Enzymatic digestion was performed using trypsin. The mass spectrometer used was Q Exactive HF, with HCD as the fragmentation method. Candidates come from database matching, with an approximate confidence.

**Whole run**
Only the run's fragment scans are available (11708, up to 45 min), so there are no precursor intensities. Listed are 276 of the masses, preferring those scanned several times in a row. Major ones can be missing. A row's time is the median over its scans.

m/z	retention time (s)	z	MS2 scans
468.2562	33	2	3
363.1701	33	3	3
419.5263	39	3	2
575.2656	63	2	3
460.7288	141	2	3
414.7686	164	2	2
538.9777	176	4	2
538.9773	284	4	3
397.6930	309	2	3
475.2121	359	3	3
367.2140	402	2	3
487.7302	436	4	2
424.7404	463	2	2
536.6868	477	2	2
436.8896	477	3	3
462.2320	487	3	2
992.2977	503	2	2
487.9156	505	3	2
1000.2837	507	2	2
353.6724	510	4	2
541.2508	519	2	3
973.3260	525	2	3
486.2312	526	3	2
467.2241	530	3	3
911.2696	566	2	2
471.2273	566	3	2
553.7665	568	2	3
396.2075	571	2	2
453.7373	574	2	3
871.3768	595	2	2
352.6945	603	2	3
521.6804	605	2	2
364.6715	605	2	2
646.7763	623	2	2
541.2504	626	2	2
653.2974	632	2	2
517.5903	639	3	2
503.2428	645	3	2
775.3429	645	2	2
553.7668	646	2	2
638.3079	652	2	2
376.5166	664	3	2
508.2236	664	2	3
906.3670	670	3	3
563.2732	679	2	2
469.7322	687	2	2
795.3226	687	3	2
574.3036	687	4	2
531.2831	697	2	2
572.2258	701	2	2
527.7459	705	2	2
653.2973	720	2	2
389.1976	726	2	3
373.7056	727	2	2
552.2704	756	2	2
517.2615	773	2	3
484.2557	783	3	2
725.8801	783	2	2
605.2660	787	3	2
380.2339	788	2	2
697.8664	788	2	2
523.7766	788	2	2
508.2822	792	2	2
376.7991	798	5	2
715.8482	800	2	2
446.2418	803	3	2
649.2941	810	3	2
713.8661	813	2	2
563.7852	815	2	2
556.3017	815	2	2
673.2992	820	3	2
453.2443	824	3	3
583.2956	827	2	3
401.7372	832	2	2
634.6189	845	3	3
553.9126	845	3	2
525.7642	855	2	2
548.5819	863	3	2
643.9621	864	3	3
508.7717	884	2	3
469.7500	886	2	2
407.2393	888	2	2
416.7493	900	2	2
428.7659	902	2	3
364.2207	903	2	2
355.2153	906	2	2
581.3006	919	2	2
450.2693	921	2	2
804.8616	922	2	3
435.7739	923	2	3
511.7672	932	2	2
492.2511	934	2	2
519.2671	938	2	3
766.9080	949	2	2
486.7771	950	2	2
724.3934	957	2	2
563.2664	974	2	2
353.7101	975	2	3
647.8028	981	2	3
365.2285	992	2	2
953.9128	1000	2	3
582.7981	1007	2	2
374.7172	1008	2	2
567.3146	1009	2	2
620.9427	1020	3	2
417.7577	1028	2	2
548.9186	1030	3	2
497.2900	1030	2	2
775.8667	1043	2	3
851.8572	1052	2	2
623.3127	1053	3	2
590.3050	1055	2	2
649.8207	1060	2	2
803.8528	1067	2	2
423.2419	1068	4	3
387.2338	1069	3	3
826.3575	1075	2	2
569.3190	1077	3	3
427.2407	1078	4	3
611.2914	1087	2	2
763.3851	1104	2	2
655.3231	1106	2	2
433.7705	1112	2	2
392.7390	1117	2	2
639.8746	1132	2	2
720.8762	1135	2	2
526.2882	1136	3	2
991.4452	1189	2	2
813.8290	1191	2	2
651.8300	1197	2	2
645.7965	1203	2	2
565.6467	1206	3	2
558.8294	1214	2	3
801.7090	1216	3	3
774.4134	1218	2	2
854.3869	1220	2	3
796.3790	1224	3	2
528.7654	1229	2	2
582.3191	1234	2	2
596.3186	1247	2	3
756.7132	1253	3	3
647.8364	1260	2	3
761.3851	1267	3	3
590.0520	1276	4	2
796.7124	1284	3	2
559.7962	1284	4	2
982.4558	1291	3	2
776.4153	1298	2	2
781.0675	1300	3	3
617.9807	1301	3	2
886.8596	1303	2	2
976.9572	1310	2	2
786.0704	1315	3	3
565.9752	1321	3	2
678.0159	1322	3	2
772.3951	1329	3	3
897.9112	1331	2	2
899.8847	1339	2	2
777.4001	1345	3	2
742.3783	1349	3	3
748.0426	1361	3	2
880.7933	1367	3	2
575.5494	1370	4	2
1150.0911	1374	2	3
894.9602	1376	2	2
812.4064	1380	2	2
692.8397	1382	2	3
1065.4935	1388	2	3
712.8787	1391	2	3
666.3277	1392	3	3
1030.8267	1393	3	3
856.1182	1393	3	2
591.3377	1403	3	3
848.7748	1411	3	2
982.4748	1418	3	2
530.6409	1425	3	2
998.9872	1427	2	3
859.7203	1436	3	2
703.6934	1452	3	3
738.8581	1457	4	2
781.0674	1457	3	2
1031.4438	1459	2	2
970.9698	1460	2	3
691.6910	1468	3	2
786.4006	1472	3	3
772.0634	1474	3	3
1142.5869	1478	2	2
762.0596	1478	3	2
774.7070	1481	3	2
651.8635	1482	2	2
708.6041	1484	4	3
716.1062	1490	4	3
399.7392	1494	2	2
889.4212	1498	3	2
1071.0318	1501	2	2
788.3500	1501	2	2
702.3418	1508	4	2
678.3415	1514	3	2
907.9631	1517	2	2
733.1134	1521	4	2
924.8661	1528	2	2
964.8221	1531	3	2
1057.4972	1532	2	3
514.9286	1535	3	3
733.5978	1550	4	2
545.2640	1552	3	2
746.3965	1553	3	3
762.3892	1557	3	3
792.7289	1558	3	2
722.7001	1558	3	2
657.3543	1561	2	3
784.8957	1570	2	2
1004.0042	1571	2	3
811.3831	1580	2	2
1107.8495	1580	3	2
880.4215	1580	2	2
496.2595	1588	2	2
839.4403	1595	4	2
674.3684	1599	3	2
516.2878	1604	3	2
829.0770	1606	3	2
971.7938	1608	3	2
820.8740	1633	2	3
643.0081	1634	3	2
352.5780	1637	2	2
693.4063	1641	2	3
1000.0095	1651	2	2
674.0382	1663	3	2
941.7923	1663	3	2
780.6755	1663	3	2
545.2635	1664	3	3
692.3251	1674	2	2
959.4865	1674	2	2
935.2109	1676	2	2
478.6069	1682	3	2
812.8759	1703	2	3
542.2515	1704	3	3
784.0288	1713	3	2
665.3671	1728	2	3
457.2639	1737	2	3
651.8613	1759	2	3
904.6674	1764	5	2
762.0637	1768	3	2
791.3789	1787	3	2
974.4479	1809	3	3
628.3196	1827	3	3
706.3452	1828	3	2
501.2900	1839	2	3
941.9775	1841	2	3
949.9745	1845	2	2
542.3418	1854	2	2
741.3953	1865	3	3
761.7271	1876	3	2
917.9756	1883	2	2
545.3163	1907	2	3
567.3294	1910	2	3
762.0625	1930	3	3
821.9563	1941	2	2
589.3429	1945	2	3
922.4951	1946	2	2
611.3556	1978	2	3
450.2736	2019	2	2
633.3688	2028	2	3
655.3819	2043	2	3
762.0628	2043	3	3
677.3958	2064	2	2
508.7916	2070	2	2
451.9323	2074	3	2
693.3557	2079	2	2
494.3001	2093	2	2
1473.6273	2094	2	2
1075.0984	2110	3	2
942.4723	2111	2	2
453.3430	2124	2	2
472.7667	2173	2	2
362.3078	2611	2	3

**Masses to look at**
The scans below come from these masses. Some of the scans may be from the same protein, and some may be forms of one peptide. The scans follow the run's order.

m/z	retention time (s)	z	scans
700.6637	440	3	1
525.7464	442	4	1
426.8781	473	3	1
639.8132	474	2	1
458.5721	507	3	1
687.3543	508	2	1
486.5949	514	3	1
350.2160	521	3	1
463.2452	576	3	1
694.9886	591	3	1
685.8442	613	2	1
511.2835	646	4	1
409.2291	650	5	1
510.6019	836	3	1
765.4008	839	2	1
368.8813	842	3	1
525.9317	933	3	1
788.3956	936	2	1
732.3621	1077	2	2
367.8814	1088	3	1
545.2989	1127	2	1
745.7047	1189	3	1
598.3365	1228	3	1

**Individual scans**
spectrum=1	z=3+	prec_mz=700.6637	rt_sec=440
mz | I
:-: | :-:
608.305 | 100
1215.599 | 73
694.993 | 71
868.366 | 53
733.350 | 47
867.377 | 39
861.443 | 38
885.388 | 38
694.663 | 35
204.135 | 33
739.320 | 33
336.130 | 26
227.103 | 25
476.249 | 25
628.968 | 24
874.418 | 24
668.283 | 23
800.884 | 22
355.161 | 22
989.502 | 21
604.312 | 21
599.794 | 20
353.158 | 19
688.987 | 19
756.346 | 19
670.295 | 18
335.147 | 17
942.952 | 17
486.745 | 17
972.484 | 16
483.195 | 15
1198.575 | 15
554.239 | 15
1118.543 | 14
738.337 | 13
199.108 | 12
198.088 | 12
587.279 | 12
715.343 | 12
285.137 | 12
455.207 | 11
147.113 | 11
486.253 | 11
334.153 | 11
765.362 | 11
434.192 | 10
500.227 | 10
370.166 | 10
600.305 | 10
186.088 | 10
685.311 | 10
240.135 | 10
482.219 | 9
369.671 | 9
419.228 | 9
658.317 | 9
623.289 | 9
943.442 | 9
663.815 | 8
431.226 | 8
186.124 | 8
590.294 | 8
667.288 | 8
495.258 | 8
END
Leading candidate: QSHFANAEPEQKEQGSQGK, 99%
Matched peaks: y1 at 147.113; internal-AN at 186.088; y2-H2O at 186.124; b2-H2O at 198.088; internal-EP-CO at 199.108; y2 at 204.135; internal-EP at 227.103; internal-HF at 285.137; b6-H2O²⁺ at 334.153; b3-H2O at 335.147; b3-NH3 at 336.130; b3 at 353.158; internal-PEQ at 355.161; b7-H2O²⁺ at 369.671; b7-NH3²⁺ at 370.166; y4 at 419.228; y8²⁺ at 431.226; b8-H2O²⁺ at 434.192; y5 at 476.249; b4-H2O at 482.219; b4-NH3 at 483.195; y9-H2O²⁺ at 486.253; y9-NH3²⁺ at 486.745; y9²⁺ at 495.258; b4 at 500.227; b5-NH3 at 554.239; y6-NH3 at 587.279; y11-NH3²⁺ at 599.794; y6 at 604.312; y11²⁺ at 608.305; y17³⁺ at 628.968; y12-H2O²⁺ at 663.815; b6-NH3 at 668.283; b6 at 685.311; prec-H2O³⁺ at 694.663; prec-NH3³⁺ at 694.993; y7-H2O at 715.343; y7 at 733.350; b7-H2O at 738.337; b7-NH3 at 739.320; b7 at 756.346; y14²⁺ at 765.362; y15²⁺ at 800.884; y8 at 861.443; b8-H2O at 867.377; b8-NH3 at 868.366; y16²⁺ at 874.418; b8 at 885.388; y17²⁺ at 942.952; y9-NH3 at 972.484; y9 at 989.502; y10 at 1118.543; y11-NH3 at 1198.575; y11 at 1215.599

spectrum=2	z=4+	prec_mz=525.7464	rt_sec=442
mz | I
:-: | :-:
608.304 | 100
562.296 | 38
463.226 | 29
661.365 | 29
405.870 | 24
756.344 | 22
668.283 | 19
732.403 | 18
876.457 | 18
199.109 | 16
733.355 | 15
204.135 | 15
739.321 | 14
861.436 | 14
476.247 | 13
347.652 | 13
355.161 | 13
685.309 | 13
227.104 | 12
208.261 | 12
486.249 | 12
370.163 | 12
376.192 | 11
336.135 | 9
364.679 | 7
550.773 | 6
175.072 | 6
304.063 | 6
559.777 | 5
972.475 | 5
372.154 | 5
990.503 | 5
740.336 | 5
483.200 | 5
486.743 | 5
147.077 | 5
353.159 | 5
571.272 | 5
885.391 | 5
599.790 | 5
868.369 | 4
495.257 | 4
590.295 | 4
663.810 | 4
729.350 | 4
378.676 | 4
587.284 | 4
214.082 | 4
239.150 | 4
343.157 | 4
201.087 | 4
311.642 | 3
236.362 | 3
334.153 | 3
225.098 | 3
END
The same neutral mass as scan 1, at another charge and at about the same time. Recurring here: that scan's b7, b8, y2, y5, y7, y8, y9²⁺ and y11²⁺.
Leading candidate: QSHFANAEPEQKEQGSQGK, 99%
Matched peaks: internal-EP-CO at 199.109; internal-AE at 201.087; y2 at 204.135; internal-SH at 225.098; internal-EP at 227.104; b6-H2O²⁺ at 334.153; b3-NH3 at 336.135; b6²⁺ at 343.157; b3 at 353.159; internal-PEQ at 355.161; b7-NH3²⁺ at 370.163; b7²⁺ at 378.676; y11³⁺ at 405.870; y5 at 476.247; b4-NH3 at 483.200; y9-H2O²⁺ at 486.249; y9-NH3²⁺ at 486.743; y9²⁺ at 495.257; y10-H2O²⁺ at 550.773; y10²⁺ at 559.777; b5 at 571.272; y6-NH3 at 587.284; y11-NH3²⁺ at 599.790; y11²⁺ at 608.304; y12-H2O²⁺ at 663.810; b6-NH3 at 668.283; b6 at 685.309; y7 at 733.355; b7-NH3 at 739.321; b13-NH3²⁺ at 740.336; b7 at 756.344; y8 at 861.436; b8-NH3 at 868.369; b8 at 885.391; y9-NH3 at 972.475

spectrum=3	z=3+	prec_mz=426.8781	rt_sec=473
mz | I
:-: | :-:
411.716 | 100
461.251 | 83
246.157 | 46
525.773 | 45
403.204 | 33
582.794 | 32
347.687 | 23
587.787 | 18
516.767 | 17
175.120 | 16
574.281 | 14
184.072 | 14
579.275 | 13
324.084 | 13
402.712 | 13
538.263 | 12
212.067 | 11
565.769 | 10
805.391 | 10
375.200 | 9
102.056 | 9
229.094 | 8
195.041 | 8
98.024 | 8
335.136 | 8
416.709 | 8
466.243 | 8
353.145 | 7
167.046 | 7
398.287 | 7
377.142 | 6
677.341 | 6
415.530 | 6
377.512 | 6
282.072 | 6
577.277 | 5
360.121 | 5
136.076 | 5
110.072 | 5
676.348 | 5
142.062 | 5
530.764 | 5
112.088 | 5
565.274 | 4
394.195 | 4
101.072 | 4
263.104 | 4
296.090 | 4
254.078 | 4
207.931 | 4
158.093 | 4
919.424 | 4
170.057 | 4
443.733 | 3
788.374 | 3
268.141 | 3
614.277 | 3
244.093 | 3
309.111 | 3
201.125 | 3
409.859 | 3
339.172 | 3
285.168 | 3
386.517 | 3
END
Leading candidate: NNEVQRYEAR, 99%
Matched peaks: imm. Q at 101.072; imm. E at 102.056; imm. R-NH3 at 112.088; imm. Y at 136.076; y1-NH3 at 158.093; y1 at 175.120; b2-NH3 at 212.067; b2 at 229.094; internal-NE at 244.093; y2 at 246.157; internal-QR at 285.168; y5-NH3²⁺ at 339.172; y5²⁺ at 347.687; y3 at 375.200; y6-H2O²⁺ at 402.712; y6-NH3²⁺ at 403.204; y6²⁺ at 411.716; y7²⁺ at 461.251; y8-H2O²⁺ at 516.767; y8²⁺ at 525.773; y4 at 538.263; y9-NH3²⁺ at 574.281; internal-QRYE at 577.277; y9²⁺ at 582.794; y5-NH3 at 677.341; y6-NH3 at 805.391

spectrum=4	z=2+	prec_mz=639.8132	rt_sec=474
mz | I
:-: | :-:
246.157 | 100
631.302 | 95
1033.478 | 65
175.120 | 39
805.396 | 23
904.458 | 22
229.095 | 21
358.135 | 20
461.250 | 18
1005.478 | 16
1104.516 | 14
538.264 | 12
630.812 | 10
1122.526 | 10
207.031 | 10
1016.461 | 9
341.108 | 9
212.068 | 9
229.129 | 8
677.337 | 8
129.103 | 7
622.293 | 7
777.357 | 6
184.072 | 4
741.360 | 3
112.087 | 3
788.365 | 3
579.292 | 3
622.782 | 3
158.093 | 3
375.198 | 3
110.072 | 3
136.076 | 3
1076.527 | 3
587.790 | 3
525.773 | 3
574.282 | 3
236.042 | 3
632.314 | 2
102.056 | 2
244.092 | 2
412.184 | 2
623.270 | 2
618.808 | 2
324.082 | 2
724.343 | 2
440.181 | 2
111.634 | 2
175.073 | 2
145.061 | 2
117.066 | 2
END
The same neutral mass as scan 3, in a different charge state and at about the same time. The peaks in common include scan 3's b2, y1, y2, y3, y4, y7²⁺ and y8²⁺.
Leading candidate: NNEVQRYEAR, 99%
Matched peaks: imm. E at 102.056; imm. R-NH3 at 112.087; imm. Y at 136.076; y1-NH3 at 158.093; y1 at 175.120; b2-NH3 at 212.068; b2 at 229.095; y2-NH3 at 229.129; internal-NE at 244.092; y2 at 246.157; b3-NH3 at 341.108; b3 at 358.135; y3 at 375.198; b4-NH3 at 440.181; y7²⁺ at 461.250; y8²⁺ at 525.773; y4 at 538.264; y9-NH3²⁺ at 574.282; prec-H2O²⁺ at 630.812; prec-NH3²⁺ at 631.302; y5-NH3 at 677.337; b6-NH3 at 724.343; b6 at 741.360; y6-NH3 at 805.396; y7-NH3 at 904.458; a8 at 1005.478; b8-NH3 at 1016.461; b8 at 1033.478; b9 at 1104.516

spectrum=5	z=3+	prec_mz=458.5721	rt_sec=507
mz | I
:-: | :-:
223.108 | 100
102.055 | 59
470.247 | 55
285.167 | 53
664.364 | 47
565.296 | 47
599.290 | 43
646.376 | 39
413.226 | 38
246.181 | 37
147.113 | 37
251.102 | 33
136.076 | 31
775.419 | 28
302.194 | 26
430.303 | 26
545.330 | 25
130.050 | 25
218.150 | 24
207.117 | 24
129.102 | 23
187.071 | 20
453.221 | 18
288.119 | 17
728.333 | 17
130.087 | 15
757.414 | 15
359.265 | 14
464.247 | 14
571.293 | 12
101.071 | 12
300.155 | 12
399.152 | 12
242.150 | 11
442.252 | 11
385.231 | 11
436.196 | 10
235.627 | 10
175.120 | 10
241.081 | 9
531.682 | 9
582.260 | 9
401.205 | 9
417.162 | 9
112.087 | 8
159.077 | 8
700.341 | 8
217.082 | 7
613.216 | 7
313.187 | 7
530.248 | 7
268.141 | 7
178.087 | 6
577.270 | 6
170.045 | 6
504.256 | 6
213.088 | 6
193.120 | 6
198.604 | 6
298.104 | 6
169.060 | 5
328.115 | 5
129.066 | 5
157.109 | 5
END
Leading candidate: RQQGEETDAIVK, 99%
Matched peaks: imm. Q at 101.071; imm. E at 102.055; imm. R-NH3 at 112.087; y1-H2O at 129.102; y1-NH3 at 130.087; y1 at 147.113; internal-GE-CO at 159.077; internal-GE-H2O at 169.060; internal-GE at 187.071; b3-NH3²⁺ at 198.604; b3²⁺ at 207.117; internal-TD at 217.082; b4²⁺ at 235.627; y2 at 246.181; b2-NH3 at 268.141; b2 at 285.167; internal-TDA at 288.119; internal-DAI at 300.155; y3 at 359.265; a3 at 385.231; internal-TDAI at 401.205; b3 at 413.226; internal-GEET at 417.162; y4 at 430.303; a4 at 442.252; b4-NH3 at 453.221; b4 at 470.247; y5 at 545.330; a5 at 571.293; b5-NH3 at 582.260; b5 at 599.290; y6 at 646.376; a6 at 700.341; b6 at 728.333; y7-H2O at 757.414; y7 at 775.419

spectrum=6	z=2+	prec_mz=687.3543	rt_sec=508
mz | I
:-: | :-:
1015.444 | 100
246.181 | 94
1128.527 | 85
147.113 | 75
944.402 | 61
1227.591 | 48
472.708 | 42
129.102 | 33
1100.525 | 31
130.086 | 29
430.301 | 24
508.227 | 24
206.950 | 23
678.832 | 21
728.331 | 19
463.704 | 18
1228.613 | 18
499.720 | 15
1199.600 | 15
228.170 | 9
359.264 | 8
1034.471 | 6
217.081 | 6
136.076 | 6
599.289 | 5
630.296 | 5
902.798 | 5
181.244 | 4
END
Same neutral mass as scan 5, in a different charge state and at about the same time. Shared peaks include that scan's b5, b6, y1, y2, y3 and y4.
Leading candidate: RQQGEETDAIVK, 99%
Matched peaks: y1-H2O at 129.102; y1-NH3 at 130.086; y1 at 147.113; internal-TD at 217.081; y2-H2O at 228.170; y2 at 246.181; y3 at 359.264; y4 at 430.301; b8-H2O²⁺ at 463.704; b8²⁺ at 472.708; b9²⁺ at 508.227; b5 at 599.289; b6 at 728.331; b8 at 944.402; b9 at 1015.444; a10 at 1100.525; b10 at 1128.527; y11-H2O at 1199.600; b11 at 1227.591

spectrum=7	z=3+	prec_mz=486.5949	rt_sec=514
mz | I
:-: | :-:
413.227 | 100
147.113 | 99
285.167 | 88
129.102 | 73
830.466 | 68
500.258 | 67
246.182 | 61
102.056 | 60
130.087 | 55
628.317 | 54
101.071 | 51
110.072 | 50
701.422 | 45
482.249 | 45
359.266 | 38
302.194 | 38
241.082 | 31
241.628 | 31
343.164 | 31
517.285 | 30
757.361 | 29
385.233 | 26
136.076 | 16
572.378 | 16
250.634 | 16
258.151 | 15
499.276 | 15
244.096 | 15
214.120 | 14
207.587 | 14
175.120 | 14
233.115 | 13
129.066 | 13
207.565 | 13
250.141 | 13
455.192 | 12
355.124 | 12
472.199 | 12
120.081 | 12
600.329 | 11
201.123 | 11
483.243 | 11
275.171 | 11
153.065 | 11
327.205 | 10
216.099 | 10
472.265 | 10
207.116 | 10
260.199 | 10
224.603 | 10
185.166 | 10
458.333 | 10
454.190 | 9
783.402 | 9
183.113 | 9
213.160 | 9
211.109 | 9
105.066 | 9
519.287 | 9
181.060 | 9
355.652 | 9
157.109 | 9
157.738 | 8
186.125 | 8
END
Leading candidate: RQQSQEENVIVK, 99%
Matched peaks: imm. Q at 101.071; imm. E at 102.056; y1-H2O at 129.102; y1-NH3 at 130.087; y1 at 147.113; internal-VI-CO at 185.166; internal-NV-CO at 186.125; b3²⁺ at 207.116; internal-VI at 213.160; internal-NV at 214.120; internal-QS at 216.099; b4-H2O²⁺ at 241.628; y2 at 246.182; b4²⁺ at 250.634; b2 at 285.167; internal-NVI at 327.205; internal-ENV at 343.164; y3 at 359.266; a3 at 385.233; b3 at 413.227; y4 at 458.333; a4 at 472.265; b4-H2O at 482.249; b4 at 500.258; y5 at 572.378; b5 at 628.317; y6 at 701.422; b6 at 757.361; y7 at 830.466

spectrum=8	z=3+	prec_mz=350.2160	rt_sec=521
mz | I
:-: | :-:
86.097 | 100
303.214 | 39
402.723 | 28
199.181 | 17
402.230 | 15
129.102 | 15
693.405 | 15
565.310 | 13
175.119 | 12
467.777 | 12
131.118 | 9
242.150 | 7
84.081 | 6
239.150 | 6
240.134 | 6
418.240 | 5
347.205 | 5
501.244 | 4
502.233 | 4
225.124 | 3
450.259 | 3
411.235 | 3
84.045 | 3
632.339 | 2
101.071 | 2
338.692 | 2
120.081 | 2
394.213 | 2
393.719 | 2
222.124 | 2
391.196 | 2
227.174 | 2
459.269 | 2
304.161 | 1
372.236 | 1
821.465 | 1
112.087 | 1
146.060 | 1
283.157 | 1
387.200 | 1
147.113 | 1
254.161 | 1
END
Leading candidate: LLQKFDKR selected as M+1, 99%
Matched peaks: imm. Q-NH3 at 84.045; imm. K-NH3 at 84.081; imm. L/I at 86.097; imm. Q at 101.071; imm. R-NH3 at 112.087; imm. F at 120.081; y1 at 175.119; a2 at 199.181; b2 at 227.174; internal-LQ at 242.150; y4²⁺ at 283.157; y2 at 303.214; y5-NH3²⁺ at 338.692; y5²⁺ at 347.205; internal-KFD at 391.196; y6-H2O²⁺ at 402.230; y6-NH3²⁺ at 402.723; y6²⁺ at 411.235; y3 at 418.240; y7-NH3²⁺ at 459.269; y7²⁺ at 467.777; y4 at 565.310; y5 at 693.405; y6 at 821.465

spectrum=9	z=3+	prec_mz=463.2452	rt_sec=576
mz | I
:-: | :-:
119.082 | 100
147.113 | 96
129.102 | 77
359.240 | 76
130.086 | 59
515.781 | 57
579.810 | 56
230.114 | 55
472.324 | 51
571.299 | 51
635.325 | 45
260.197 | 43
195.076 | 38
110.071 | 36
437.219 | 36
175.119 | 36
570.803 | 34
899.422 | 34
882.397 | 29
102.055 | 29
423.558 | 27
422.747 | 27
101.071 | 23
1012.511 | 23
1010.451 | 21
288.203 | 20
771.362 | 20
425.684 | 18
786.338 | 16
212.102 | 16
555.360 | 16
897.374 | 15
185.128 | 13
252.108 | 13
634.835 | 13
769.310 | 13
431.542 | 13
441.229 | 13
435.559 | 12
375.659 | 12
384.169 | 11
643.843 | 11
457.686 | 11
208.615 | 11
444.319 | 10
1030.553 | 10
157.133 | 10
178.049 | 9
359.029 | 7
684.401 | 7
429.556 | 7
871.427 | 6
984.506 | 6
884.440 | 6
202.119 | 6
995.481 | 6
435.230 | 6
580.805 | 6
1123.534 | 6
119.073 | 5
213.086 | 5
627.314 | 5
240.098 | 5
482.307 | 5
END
Leading candidate: TQQGEERDAIIK, 99%
Matched peaks: imm. Q at 101.071; imm. E at 102.055; y1-H2O at 129.102; y1-NH3 at 130.086; y1 at 147.113; a2 at 202.119; b2-H2O at 212.102; b2-NH3 at 213.086; b2 at 230.114; y2 at 260.197; y7²⁺ at 422.747; y4 at 444.319; y9²⁺ at 515.781; y10-H2O²⁺ at 570.803; y10-NH3²⁺ at 571.299; y10²⁺ at 579.810; y11-H2O²⁺ at 634.835; y11-NH3²⁺ at 635.325; y11²⁺ at 643.843; y9 at 1030.553

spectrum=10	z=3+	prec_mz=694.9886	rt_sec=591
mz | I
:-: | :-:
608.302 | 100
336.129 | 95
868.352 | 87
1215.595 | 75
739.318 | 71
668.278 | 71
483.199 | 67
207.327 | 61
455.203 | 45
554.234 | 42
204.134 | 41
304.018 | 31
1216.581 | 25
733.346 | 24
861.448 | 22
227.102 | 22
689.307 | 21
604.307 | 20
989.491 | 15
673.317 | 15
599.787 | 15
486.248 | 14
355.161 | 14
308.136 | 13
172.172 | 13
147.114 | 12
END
Against scan 2, the neutral mass is about 17.01 Da lighter. Recurring here: scan 2's y2, y7, y8 and y11²⁺. Moved by the same mass: scan 2's b7 to 739.318.
Leading candidate: [Gln->pyro-Glu]-QSHFANAEPEQKEQGSQGK, 99%
Matched peaks: y1 at 147.114; y2 at 204.134; internal-EP at 227.102; a3 at 308.136; b3 at 336.129; internal-PEQ at 355.161; a4 at 455.203; b4 at 483.199; y9-H2O²⁺ at 486.248; b5 at 554.234; y11-NH3²⁺ at 599.787; y6 at 604.307; y11²⁺ at 608.302; b6 at 668.278; prec-NH3³⁺ at 689.307; y7 at 733.346; b7 at 739.318; y8 at 861.448; b8 at 868.352; y9 at 989.491; y11 at 1215.595

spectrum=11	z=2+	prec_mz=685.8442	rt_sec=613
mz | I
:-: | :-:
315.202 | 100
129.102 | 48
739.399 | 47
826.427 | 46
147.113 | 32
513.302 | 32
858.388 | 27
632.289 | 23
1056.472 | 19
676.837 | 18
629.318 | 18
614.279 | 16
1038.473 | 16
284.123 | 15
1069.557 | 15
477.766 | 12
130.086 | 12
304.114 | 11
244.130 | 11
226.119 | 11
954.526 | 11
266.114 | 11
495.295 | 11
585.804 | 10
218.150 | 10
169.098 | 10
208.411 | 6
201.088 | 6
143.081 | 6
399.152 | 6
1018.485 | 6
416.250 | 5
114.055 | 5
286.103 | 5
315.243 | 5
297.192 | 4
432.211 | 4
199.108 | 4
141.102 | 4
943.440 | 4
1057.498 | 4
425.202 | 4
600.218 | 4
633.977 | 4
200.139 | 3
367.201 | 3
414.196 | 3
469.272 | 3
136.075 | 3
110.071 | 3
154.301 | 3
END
Leading candidate: [Acetyl]-ASTDKSPEPTPAK, 99%
Matched peaks: b1 at 114.055; y1-H2O at 129.102; y1-NH3 at 130.086; internal-PA-CO at 141.102; y1 at 147.113; internal-PA at 169.098; internal-PT at 199.108; y2-H2O at 200.139; b2 at 201.088; y2 at 218.150; internal-DK at 244.130; b3-H2O at 284.123; internal-STD-H2O at 286.103; y3-H2O at 297.192; internal-STD at 304.114; y3 at 315.202; internal-PTPA at 367.201; b4-H2O at 399.152; y4 at 416.250; internal-PEPT at 425.202; internal-STDK at 432.211; y9²⁺ at 477.766; y5-H2O at 495.295; y5 at 513.302; y11²⁺ at 585.804; b6-H2O at 614.279; y12²⁺ at 629.318; b6 at 632.289; prec-H2O²⁺ at 676.837; y7 at 739.399; y8 at 826.427; b8 at 858.388; y9 at 954.526; b10-H2O at 1038.473; y10 at 1069.557

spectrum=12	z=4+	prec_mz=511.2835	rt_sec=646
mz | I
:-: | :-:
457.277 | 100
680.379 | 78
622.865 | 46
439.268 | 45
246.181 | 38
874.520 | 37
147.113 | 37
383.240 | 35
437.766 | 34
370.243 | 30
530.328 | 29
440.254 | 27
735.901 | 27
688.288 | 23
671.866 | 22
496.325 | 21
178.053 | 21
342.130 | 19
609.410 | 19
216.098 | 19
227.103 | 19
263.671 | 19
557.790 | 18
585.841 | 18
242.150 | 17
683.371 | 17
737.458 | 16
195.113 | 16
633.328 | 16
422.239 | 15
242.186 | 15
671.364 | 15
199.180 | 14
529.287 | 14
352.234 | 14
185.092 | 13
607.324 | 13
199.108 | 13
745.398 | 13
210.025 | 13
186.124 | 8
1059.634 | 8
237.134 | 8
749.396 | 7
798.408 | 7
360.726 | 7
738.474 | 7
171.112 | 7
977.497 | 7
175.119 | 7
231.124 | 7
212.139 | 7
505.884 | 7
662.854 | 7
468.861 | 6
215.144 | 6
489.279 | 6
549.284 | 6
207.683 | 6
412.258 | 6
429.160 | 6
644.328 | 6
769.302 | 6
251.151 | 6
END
Leading candidate: KLQSPEDGQGKHQIIHVK, 99%
Matched peaks: y1 at 147.113; internal-SP at 185.092; internal-GK at 186.124; internal-PE-CO at 199.108; internal-QS at 216.098; internal-PE at 227.103; internal-HV at 237.134; internal-LQ at 242.150; b2 at 242.186; y2 at 246.181; internal-IH at 251.151; internal-PED at 342.130; b3-H2O at 352.234; y6-NH3²⁺ at 360.726; b3 at 370.243; y3 at 383.240; internal-SPED at 429.160; y7²⁺ at 437.766; b4-H2O at 439.268; b4-NH3 at 440.254; b4 at 457.277; y4 at 496.325; y14³⁺ at 529.287; y9²⁺ at 530.328; y10-NH3²⁺ at 585.841; y5 at 609.410; y11²⁺ at 622.865; b12-H2O²⁺ at 644.328; y12-NH3²⁺ at 671.866; y12²⁺ at 680.379; b6 at 683.371; y13-H2O²⁺ at 735.901; y7 at 874.520; y9 at 1059.634

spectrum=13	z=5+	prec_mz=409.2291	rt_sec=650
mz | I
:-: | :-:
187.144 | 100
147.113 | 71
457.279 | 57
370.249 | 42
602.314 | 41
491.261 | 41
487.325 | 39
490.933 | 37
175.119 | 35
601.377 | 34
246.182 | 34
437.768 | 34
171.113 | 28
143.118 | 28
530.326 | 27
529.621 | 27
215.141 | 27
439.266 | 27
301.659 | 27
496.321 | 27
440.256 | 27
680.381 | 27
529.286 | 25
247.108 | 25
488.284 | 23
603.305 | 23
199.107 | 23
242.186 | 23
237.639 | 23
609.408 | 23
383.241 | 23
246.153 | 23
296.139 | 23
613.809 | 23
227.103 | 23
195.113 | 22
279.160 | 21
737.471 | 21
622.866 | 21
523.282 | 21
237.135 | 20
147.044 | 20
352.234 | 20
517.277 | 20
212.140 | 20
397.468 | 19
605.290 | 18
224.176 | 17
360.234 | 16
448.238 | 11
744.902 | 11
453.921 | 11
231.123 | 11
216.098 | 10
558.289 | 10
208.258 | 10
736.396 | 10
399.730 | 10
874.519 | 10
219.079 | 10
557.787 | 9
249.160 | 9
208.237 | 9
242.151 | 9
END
Same neutral mass as scan 12, in a different charge state and at about the same time. Recurring here: that scan's y4, y5, y7, y7²⁺, y9²⁺, y11²⁺, y12²⁺ and y14³⁺.
Leading candidate: KLQSPEDGQGKHQIIHVK, 99%
Matched peaks: y1 at 147.113; b2-H2O at 224.176; b2 at 242.186; y2 at 246.182; b3-H2O at 352.234; b3 at 370.249; y3 at 383.241; y7²⁺ at 437.768; b4-H2O at 439.266; b4-NH3 at 440.256; y12³⁺ at 453.921; b4 at 457.279; y4 at 496.321; y14³⁺ at 529.286; y14³⁺ isotope at 529.621; y9²⁺ at 530.326; y15³⁺ at 558.289; y5 at 609.408; y11²⁺ at 622.866; y12²⁺ at 680.381; y13-NH3²⁺ at 736.396; y6 at 737.471; y13²⁺ at 744.902; y7 at 874.519

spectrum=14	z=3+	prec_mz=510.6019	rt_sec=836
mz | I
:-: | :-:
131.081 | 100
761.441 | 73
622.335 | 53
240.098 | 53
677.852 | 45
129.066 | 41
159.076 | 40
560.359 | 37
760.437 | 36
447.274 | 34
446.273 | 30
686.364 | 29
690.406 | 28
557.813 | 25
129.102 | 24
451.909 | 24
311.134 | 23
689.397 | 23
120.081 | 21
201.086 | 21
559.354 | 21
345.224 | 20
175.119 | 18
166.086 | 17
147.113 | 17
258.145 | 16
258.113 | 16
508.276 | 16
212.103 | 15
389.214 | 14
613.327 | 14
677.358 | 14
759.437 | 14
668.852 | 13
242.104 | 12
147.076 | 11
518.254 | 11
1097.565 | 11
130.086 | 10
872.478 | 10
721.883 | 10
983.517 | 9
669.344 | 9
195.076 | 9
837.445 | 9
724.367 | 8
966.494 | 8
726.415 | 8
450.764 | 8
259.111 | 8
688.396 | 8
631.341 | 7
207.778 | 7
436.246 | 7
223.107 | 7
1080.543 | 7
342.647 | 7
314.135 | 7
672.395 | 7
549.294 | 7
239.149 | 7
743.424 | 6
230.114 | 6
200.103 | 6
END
Leading candidate: SAQEVDRILENQK, 50%; else SAQEVDRLLENQK, 50%
The sequence fits with Ile and with Leu.
Matched peaks (best match): y1-H2O at 129.102; y1-NH3 at 130.086; a2 at 131.081; y1 at 147.113; b2 at 159.076; y2-NH3 at 258.145; y3 at 389.214; y7²⁺ at 450.764; y8²⁺ at 508.276; y4 at 518.254; y9²⁺ at 557.813; y5-H2O at 613.327; y10²⁺ at 622.335; y5 at 631.341; y11-H2O²⁺ at 677.358; y11-NH3²⁺ at 677.852; y11²⁺ at 686.364; y12²⁺ at 721.883; y6-H2O at 726.415

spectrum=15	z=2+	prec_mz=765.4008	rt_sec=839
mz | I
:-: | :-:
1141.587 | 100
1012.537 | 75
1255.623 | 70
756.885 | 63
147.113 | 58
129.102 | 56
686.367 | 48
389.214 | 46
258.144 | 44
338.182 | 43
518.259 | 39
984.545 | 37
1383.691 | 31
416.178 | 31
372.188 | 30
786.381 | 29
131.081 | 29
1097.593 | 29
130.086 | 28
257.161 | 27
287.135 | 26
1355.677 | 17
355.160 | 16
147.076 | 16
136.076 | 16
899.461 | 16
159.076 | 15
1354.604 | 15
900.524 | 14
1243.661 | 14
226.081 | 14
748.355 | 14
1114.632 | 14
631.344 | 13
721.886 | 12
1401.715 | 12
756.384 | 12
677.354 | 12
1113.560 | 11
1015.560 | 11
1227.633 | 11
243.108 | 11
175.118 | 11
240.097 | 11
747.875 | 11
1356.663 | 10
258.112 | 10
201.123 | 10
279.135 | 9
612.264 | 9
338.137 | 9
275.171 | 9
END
Leading candidate: SAQEVDRILENQK, 50%; else SAQEVDRLLENQK, 50%
The sequence fits with Ile and with Leu.
Matched peaks (best match): y1-H2O at 129.102; y1-NH3 at 130.086; a2 at 131.081; y1 at 147.113; b2 at 159.076; internal-NQ at 243.108; y2-H2O at 257.161; y2-NH3 at 258.144; y2 at 275.171; b3 at 287.135; y3-NH3 at 372.188; y3 at 389.214; b4 at 416.178; y4 at 518.259; b6-H2O at 612.264; y5 at 631.344; y11-H2O²⁺ at 677.354; y11²⁺ at 686.367; y12²⁺ at 721.886; prec-H2O²⁺ at 756.384; prec-NH3²⁺ at 756.885; b7 at 786.381; b8 at 899.461; y7 at 900.524; a9 at 984.545; b9 at 1012.537; y8 at 1015.560; y9-NH3 at 1097.593; y9 at 1114.632; b10 at 1141.587; a11 at 1227.633; y10 at 1243.661; b11 at 1255.623; b12 at 1383.691

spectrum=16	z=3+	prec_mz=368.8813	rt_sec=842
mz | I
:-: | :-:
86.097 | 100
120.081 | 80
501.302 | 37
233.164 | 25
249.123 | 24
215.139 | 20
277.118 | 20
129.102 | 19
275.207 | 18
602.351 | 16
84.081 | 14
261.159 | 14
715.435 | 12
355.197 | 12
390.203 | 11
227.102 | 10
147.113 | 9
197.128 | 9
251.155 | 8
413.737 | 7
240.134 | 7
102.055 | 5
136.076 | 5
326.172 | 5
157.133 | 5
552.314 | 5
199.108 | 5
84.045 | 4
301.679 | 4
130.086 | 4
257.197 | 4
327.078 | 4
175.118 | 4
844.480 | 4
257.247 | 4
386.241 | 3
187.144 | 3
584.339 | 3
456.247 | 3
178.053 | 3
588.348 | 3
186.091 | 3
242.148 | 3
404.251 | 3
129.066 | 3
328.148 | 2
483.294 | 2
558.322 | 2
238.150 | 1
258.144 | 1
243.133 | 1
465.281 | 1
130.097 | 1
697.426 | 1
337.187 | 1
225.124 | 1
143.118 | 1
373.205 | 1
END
Leading candidate: LFEITPEKK, 99%
Matched peaks: imm. E-H2O at 84.045; imm. K-NH3 at 84.081; imm. L/I at 86.097; imm. E at 102.055; imm. F at 120.081; y1-H2O at 129.102; y1-NH3 at 130.086; y1 at 147.113; internal-IT-CO at 187.144; internal-IT-H2O at 197.128; internal-TP at 199.108; internal-IT at 215.139; internal-EI-H2O at 225.124; internal-PE at 227.102; a2 at 233.164; internal-EK-H2O at 240.134; y4-H2O²⁺ at 242.148; internal-EI at 243.133; internal-FE-CO at 249.123; y4²⁺ at 251.155; y2-H2O at 257.197; internal-EK at 258.144; b2 at 261.159; y2 at 275.207; internal-FE at 277.118; y5²⁺ at 301.679; internal-TPE at 328.148; internal-PEK-H2O at 337.187; internal-PEK at 355.197; y3-H2O at 386.241; b3 at 390.203; y3 at 404.251; y7-H2O²⁺ at 413.737; internal-TPEK at 456.247; y4-H2O at 483.294; y4 at 501.302; y5-H2O at 584.339; y5 at 602.351; y6-H2O at 697.426; y6 at 715.435; y7 at 844.480

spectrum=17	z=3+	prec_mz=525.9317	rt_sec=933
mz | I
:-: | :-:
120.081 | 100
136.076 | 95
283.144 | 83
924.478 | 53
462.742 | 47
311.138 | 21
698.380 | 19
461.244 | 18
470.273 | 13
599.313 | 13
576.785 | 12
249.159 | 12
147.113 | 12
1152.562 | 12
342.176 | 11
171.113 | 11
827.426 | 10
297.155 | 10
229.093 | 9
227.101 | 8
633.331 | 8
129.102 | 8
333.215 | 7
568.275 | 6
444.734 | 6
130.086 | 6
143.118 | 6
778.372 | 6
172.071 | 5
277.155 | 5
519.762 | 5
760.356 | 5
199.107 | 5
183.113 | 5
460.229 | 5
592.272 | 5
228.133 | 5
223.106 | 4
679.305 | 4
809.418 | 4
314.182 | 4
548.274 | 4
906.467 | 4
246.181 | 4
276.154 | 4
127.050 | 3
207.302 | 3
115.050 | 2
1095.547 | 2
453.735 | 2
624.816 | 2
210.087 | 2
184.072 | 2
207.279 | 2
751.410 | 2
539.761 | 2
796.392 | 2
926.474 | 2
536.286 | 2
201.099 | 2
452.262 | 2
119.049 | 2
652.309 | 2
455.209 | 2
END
Leading candidate: FYLGGNPEVEHSVK, 99%
Matched peaks: internal-GG at 115.050; imm. F at 120.081; y1-H2O at 129.102; y1-NH3 at 130.086; imm. Y at 136.076; internal-LG-CO at 143.118; y1 at 147.113; internal-LG at 171.113; internal-GN at 172.071; internal-PE-CO at 199.107; internal-PE at 227.101; internal-LGG at 228.133; internal-GGN at 229.093; y2 at 246.181; internal-YL-CO at 249.159; internal-YL at 277.155; a2 at 283.144; b2 at 311.138; y3 at 333.215; internal-LGGN at 342.176; y4-H2O at 452.262; y8-H2O²⁺ at 453.735; y8²⁺ at 462.742; y4 at 470.273; y9²⁺ at 519.762; y10-NH3²⁺ at 539.761; y10²⁺ at 548.274; y11-NH3²⁺ at 568.275; y11²⁺ at 576.785; internal-PEVEH at 592.272; y5 at 599.313; y12-NH3²⁺ at 624.816; y12²⁺ at 633.331; b6 at 652.309; internal-PEVEHS at 679.305; y6 at 698.380; y7-H2O at 809.418; y7 at 827.426; y8-H2O at 906.467; y8 at 924.478; y10 at 1095.547; y11 at 1152.562

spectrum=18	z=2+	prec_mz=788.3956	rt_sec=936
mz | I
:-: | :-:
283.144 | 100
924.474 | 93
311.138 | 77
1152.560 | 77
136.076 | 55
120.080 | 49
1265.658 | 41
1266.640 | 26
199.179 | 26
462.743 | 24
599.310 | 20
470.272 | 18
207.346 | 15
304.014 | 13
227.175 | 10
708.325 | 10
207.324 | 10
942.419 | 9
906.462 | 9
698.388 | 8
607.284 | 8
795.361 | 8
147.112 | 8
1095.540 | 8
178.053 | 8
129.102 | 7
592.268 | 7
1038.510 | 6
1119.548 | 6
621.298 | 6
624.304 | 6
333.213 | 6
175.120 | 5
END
The same neutral mass as scan 17, in a different charge state and at about the same time. The peaks in common include scan 17's y3, y4, y5, y6, y8, y8²⁺, y10 and y11.
Leading candidate: FYLGGNPEVEHSVK, 99%
Matched peaks: imm. F at 120.080; y1-H2O at 129.102; imm. Y at 136.076; y1 at 147.112; a2 at 283.144; b2 at 311.138; y3 at 333.213; y8²⁺ at 462.743; y4 at 470.272; internal-PEVEH at 592.268; y5 at 599.310; y6 at 698.388; y8-H2O at 906.462; y8 at 924.474; y9 at 1038.510; y10 at 1095.540; y11 at 1152.560; y12 at 1265.658

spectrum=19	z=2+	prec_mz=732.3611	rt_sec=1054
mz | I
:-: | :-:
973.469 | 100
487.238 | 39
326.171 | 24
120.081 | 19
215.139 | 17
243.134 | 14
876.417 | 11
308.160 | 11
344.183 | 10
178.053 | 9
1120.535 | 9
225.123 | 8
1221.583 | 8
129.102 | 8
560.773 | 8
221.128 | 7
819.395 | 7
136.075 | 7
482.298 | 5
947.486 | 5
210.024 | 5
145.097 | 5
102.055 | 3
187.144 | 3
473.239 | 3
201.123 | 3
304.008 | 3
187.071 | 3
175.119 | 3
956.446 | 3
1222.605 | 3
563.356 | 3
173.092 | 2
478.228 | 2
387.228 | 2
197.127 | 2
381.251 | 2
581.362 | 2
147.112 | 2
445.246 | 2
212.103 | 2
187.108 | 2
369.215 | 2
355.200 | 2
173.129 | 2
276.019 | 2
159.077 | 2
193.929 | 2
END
Leading candidate: ELTFPGSSQEVNR, 99%
Matched peaks: a1 at 102.055; imm. F at 120.081; y1 at 175.119; a2 at 215.139; b2-H2O at 225.123; b2 at 243.134; b3-H2O at 326.171; b3 at 344.183; b4-H2O at 473.239; y9-H2O²⁺ at 478.228; y9²⁺ at 487.238; y10²⁺ at 560.773; b8 at 819.395; y8 at 876.417; y9-NH3 at 956.446; y9 at 973.469; y10 at 1120.535; y11 at 1221.583

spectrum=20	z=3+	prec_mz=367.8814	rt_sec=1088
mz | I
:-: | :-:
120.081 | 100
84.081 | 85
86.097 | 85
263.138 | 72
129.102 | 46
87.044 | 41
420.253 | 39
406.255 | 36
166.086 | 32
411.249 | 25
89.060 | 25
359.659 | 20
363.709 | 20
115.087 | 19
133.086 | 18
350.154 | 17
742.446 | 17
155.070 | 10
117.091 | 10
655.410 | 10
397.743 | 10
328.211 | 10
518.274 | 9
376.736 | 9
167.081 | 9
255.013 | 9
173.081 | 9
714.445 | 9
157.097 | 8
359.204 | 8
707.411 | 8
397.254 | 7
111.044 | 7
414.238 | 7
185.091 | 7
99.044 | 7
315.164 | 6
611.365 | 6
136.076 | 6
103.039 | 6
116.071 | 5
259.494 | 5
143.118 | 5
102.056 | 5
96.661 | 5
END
Leading candidate: KGEVKLPSPF, 99%
Matched peaks: imm. K-NH3 at 84.081; imm. L/I at 86.097; imm. E at 102.056; imm. F at 120.081; internal-PS-CO at 157.097; y1 at 166.086; internal-PS-H2O at 167.081; internal-PS at 185.091; y2 at 263.138; b3 at 315.164; b6²⁺ at 328.211; b7²⁺ at 376.736; b8-H2O²⁺ at 411.249; b4 at 414.238; b8²⁺ at 420.253; b6 at 655.410

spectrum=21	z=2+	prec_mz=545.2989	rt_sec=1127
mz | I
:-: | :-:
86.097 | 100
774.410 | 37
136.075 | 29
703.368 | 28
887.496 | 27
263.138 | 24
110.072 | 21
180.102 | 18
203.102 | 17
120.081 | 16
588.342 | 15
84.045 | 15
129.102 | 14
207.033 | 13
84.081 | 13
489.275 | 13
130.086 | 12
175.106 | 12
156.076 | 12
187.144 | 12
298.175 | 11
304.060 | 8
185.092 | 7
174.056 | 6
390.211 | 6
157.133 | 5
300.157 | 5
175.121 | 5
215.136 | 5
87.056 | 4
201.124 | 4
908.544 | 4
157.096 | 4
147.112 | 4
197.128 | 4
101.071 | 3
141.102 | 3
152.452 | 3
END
Leading candidate: TTLADVVSGAR, 99%
Matched peaks: imm. L/I at 86.097; a2 at 175.106; y1 at 175.121; b2-H2O at 185.092; b2 at 203.102; b3-H2O at 298.175; internal-LAD at 300.157; y4 at 390.211; y5 at 489.275; y6 at 588.342; y7 at 703.368; y8 at 774.410; y9 at 887.496

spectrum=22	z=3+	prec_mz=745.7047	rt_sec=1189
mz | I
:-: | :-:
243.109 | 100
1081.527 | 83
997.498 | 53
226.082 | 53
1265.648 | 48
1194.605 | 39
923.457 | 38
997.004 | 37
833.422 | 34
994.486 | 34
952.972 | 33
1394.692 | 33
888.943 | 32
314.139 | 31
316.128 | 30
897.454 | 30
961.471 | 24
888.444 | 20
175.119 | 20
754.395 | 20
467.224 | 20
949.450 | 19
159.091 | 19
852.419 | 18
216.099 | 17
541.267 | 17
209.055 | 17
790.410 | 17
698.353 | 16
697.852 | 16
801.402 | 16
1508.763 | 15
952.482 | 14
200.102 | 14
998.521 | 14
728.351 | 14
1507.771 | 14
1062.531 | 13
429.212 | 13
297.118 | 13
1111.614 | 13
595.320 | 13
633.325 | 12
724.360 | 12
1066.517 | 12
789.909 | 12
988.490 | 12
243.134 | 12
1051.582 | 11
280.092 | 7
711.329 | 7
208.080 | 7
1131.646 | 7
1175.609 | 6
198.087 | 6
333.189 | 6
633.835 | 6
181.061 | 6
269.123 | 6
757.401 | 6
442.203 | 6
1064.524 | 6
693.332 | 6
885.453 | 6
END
Leading candidate: NQAQQSALEALSAAQEKYER, 99%
Matched peaks: y1 at 175.119; internal-QS-H2O at 198.087; internal-QA at 200.102; internal-QS at 216.099; b2-NH3 at 226.082; b2 at 243.109; internal-LE at 243.134; b3-NH3 at 297.118; b4 at 442.203; y3 at 467.224; y9²⁺ at 541.267; y4 at 595.320; y11²⁺ at 633.325; y12²⁺ at 697.852; y12²⁺ isotope at 698.353; y5 at 724.360; y13²⁺ at 754.395; y14²⁺ at 789.909; y14²⁺ isotope at 790.410; y15²⁺ at 833.422; y6 at 852.419; y16-H2O²⁺ at 888.444; y16-NH3²⁺ at 888.943; y16²⁺ at 897.454; y7 at 923.457; y17-H2O²⁺ at 952.482; y17-NH3²⁺ at 952.972; y18-NH3²⁺ at 988.490; y8 at 994.486; y18²⁺ at 997.004; y18²⁺ isotope at 997.498; y9 at 1081.527; y10 at 1194.605; y11 at 1265.648; y12 at 1394.692; y13 at 1507.771; y13 isotope at 1508.763

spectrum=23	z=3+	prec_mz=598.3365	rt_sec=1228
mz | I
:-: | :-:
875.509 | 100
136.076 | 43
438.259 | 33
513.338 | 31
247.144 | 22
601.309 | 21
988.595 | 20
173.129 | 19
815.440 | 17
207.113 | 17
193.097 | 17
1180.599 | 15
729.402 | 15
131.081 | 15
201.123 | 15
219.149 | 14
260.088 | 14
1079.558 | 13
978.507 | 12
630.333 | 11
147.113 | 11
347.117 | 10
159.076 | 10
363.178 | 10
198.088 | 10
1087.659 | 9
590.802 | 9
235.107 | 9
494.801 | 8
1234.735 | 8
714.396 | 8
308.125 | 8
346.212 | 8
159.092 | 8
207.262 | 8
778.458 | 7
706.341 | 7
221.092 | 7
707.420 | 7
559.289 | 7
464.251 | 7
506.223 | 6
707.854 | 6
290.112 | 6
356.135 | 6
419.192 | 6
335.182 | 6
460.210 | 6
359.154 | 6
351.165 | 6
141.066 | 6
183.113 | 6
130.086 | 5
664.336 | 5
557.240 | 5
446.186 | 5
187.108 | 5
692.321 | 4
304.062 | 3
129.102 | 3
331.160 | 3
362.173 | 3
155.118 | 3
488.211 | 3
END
Leading candidate: LSSGDVFVIPAGHPVAVK, 99%
Matched peaks: y1-H2O at 129.102; y1-NH3 at 130.086; y1 at 147.113; a2 at 173.129; b2-H2O at 183.113; b2 at 201.123; internal-SGD at 260.088; internal-VFV at 346.212; internal-SSGD at 347.117; internal-SGDV at 359.154; internal-DVF at 362.173; internal-PAGH at 363.178; internal-GDVF at 419.192; y9²⁺ at 438.259; y10²⁺ at 494.801; y5 at 513.338; b7 at 706.341; y7 at 707.420; y8 at 778.458; y9 at 875.509; y10 at 988.595; y11 at 1087.659; y12 at 1234.735

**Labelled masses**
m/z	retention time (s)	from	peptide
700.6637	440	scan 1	QSHFANAEPEQKEQGSQGK
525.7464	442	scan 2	QSHFANAEPEQKEQGSQGK
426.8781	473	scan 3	NNEVQRYEAR
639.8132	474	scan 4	NNEVQRYEAR
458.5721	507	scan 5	RQQGEETDAIVK
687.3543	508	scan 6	RQQGEETDAIVK
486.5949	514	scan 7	RQQSQEENVIVK
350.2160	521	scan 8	LLQKFDKR selected as M+1
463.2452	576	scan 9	TQQGEERDAIIK
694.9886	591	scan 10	[Gln->pyro-Glu]-QSHFANAEPEQKEQGSQGK
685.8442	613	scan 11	[Acetyl]-ASTDKSPEPTPAK
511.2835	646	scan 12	KLQSPEDGQGKHQIIHVK
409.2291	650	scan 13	KLQSPEDGQGKHQIIHVK
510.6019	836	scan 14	SAQEVDRILENQK (I or L uncertain)
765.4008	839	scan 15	SAQEVDRILENQK (I or L uncertain)
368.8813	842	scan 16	LFEITPEKK
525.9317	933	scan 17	FYLGGNPEVEHSVK
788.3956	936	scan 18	FYLGGNPEVEHSVK
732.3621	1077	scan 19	ELTFPGSSQEVNR
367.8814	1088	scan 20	KGEVKLPSPF
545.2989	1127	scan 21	TTLADVVSGAR
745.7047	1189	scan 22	NQAQQSALEALSAAQEKYER
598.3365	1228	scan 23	LSSGDVFVIPAGHPVAVK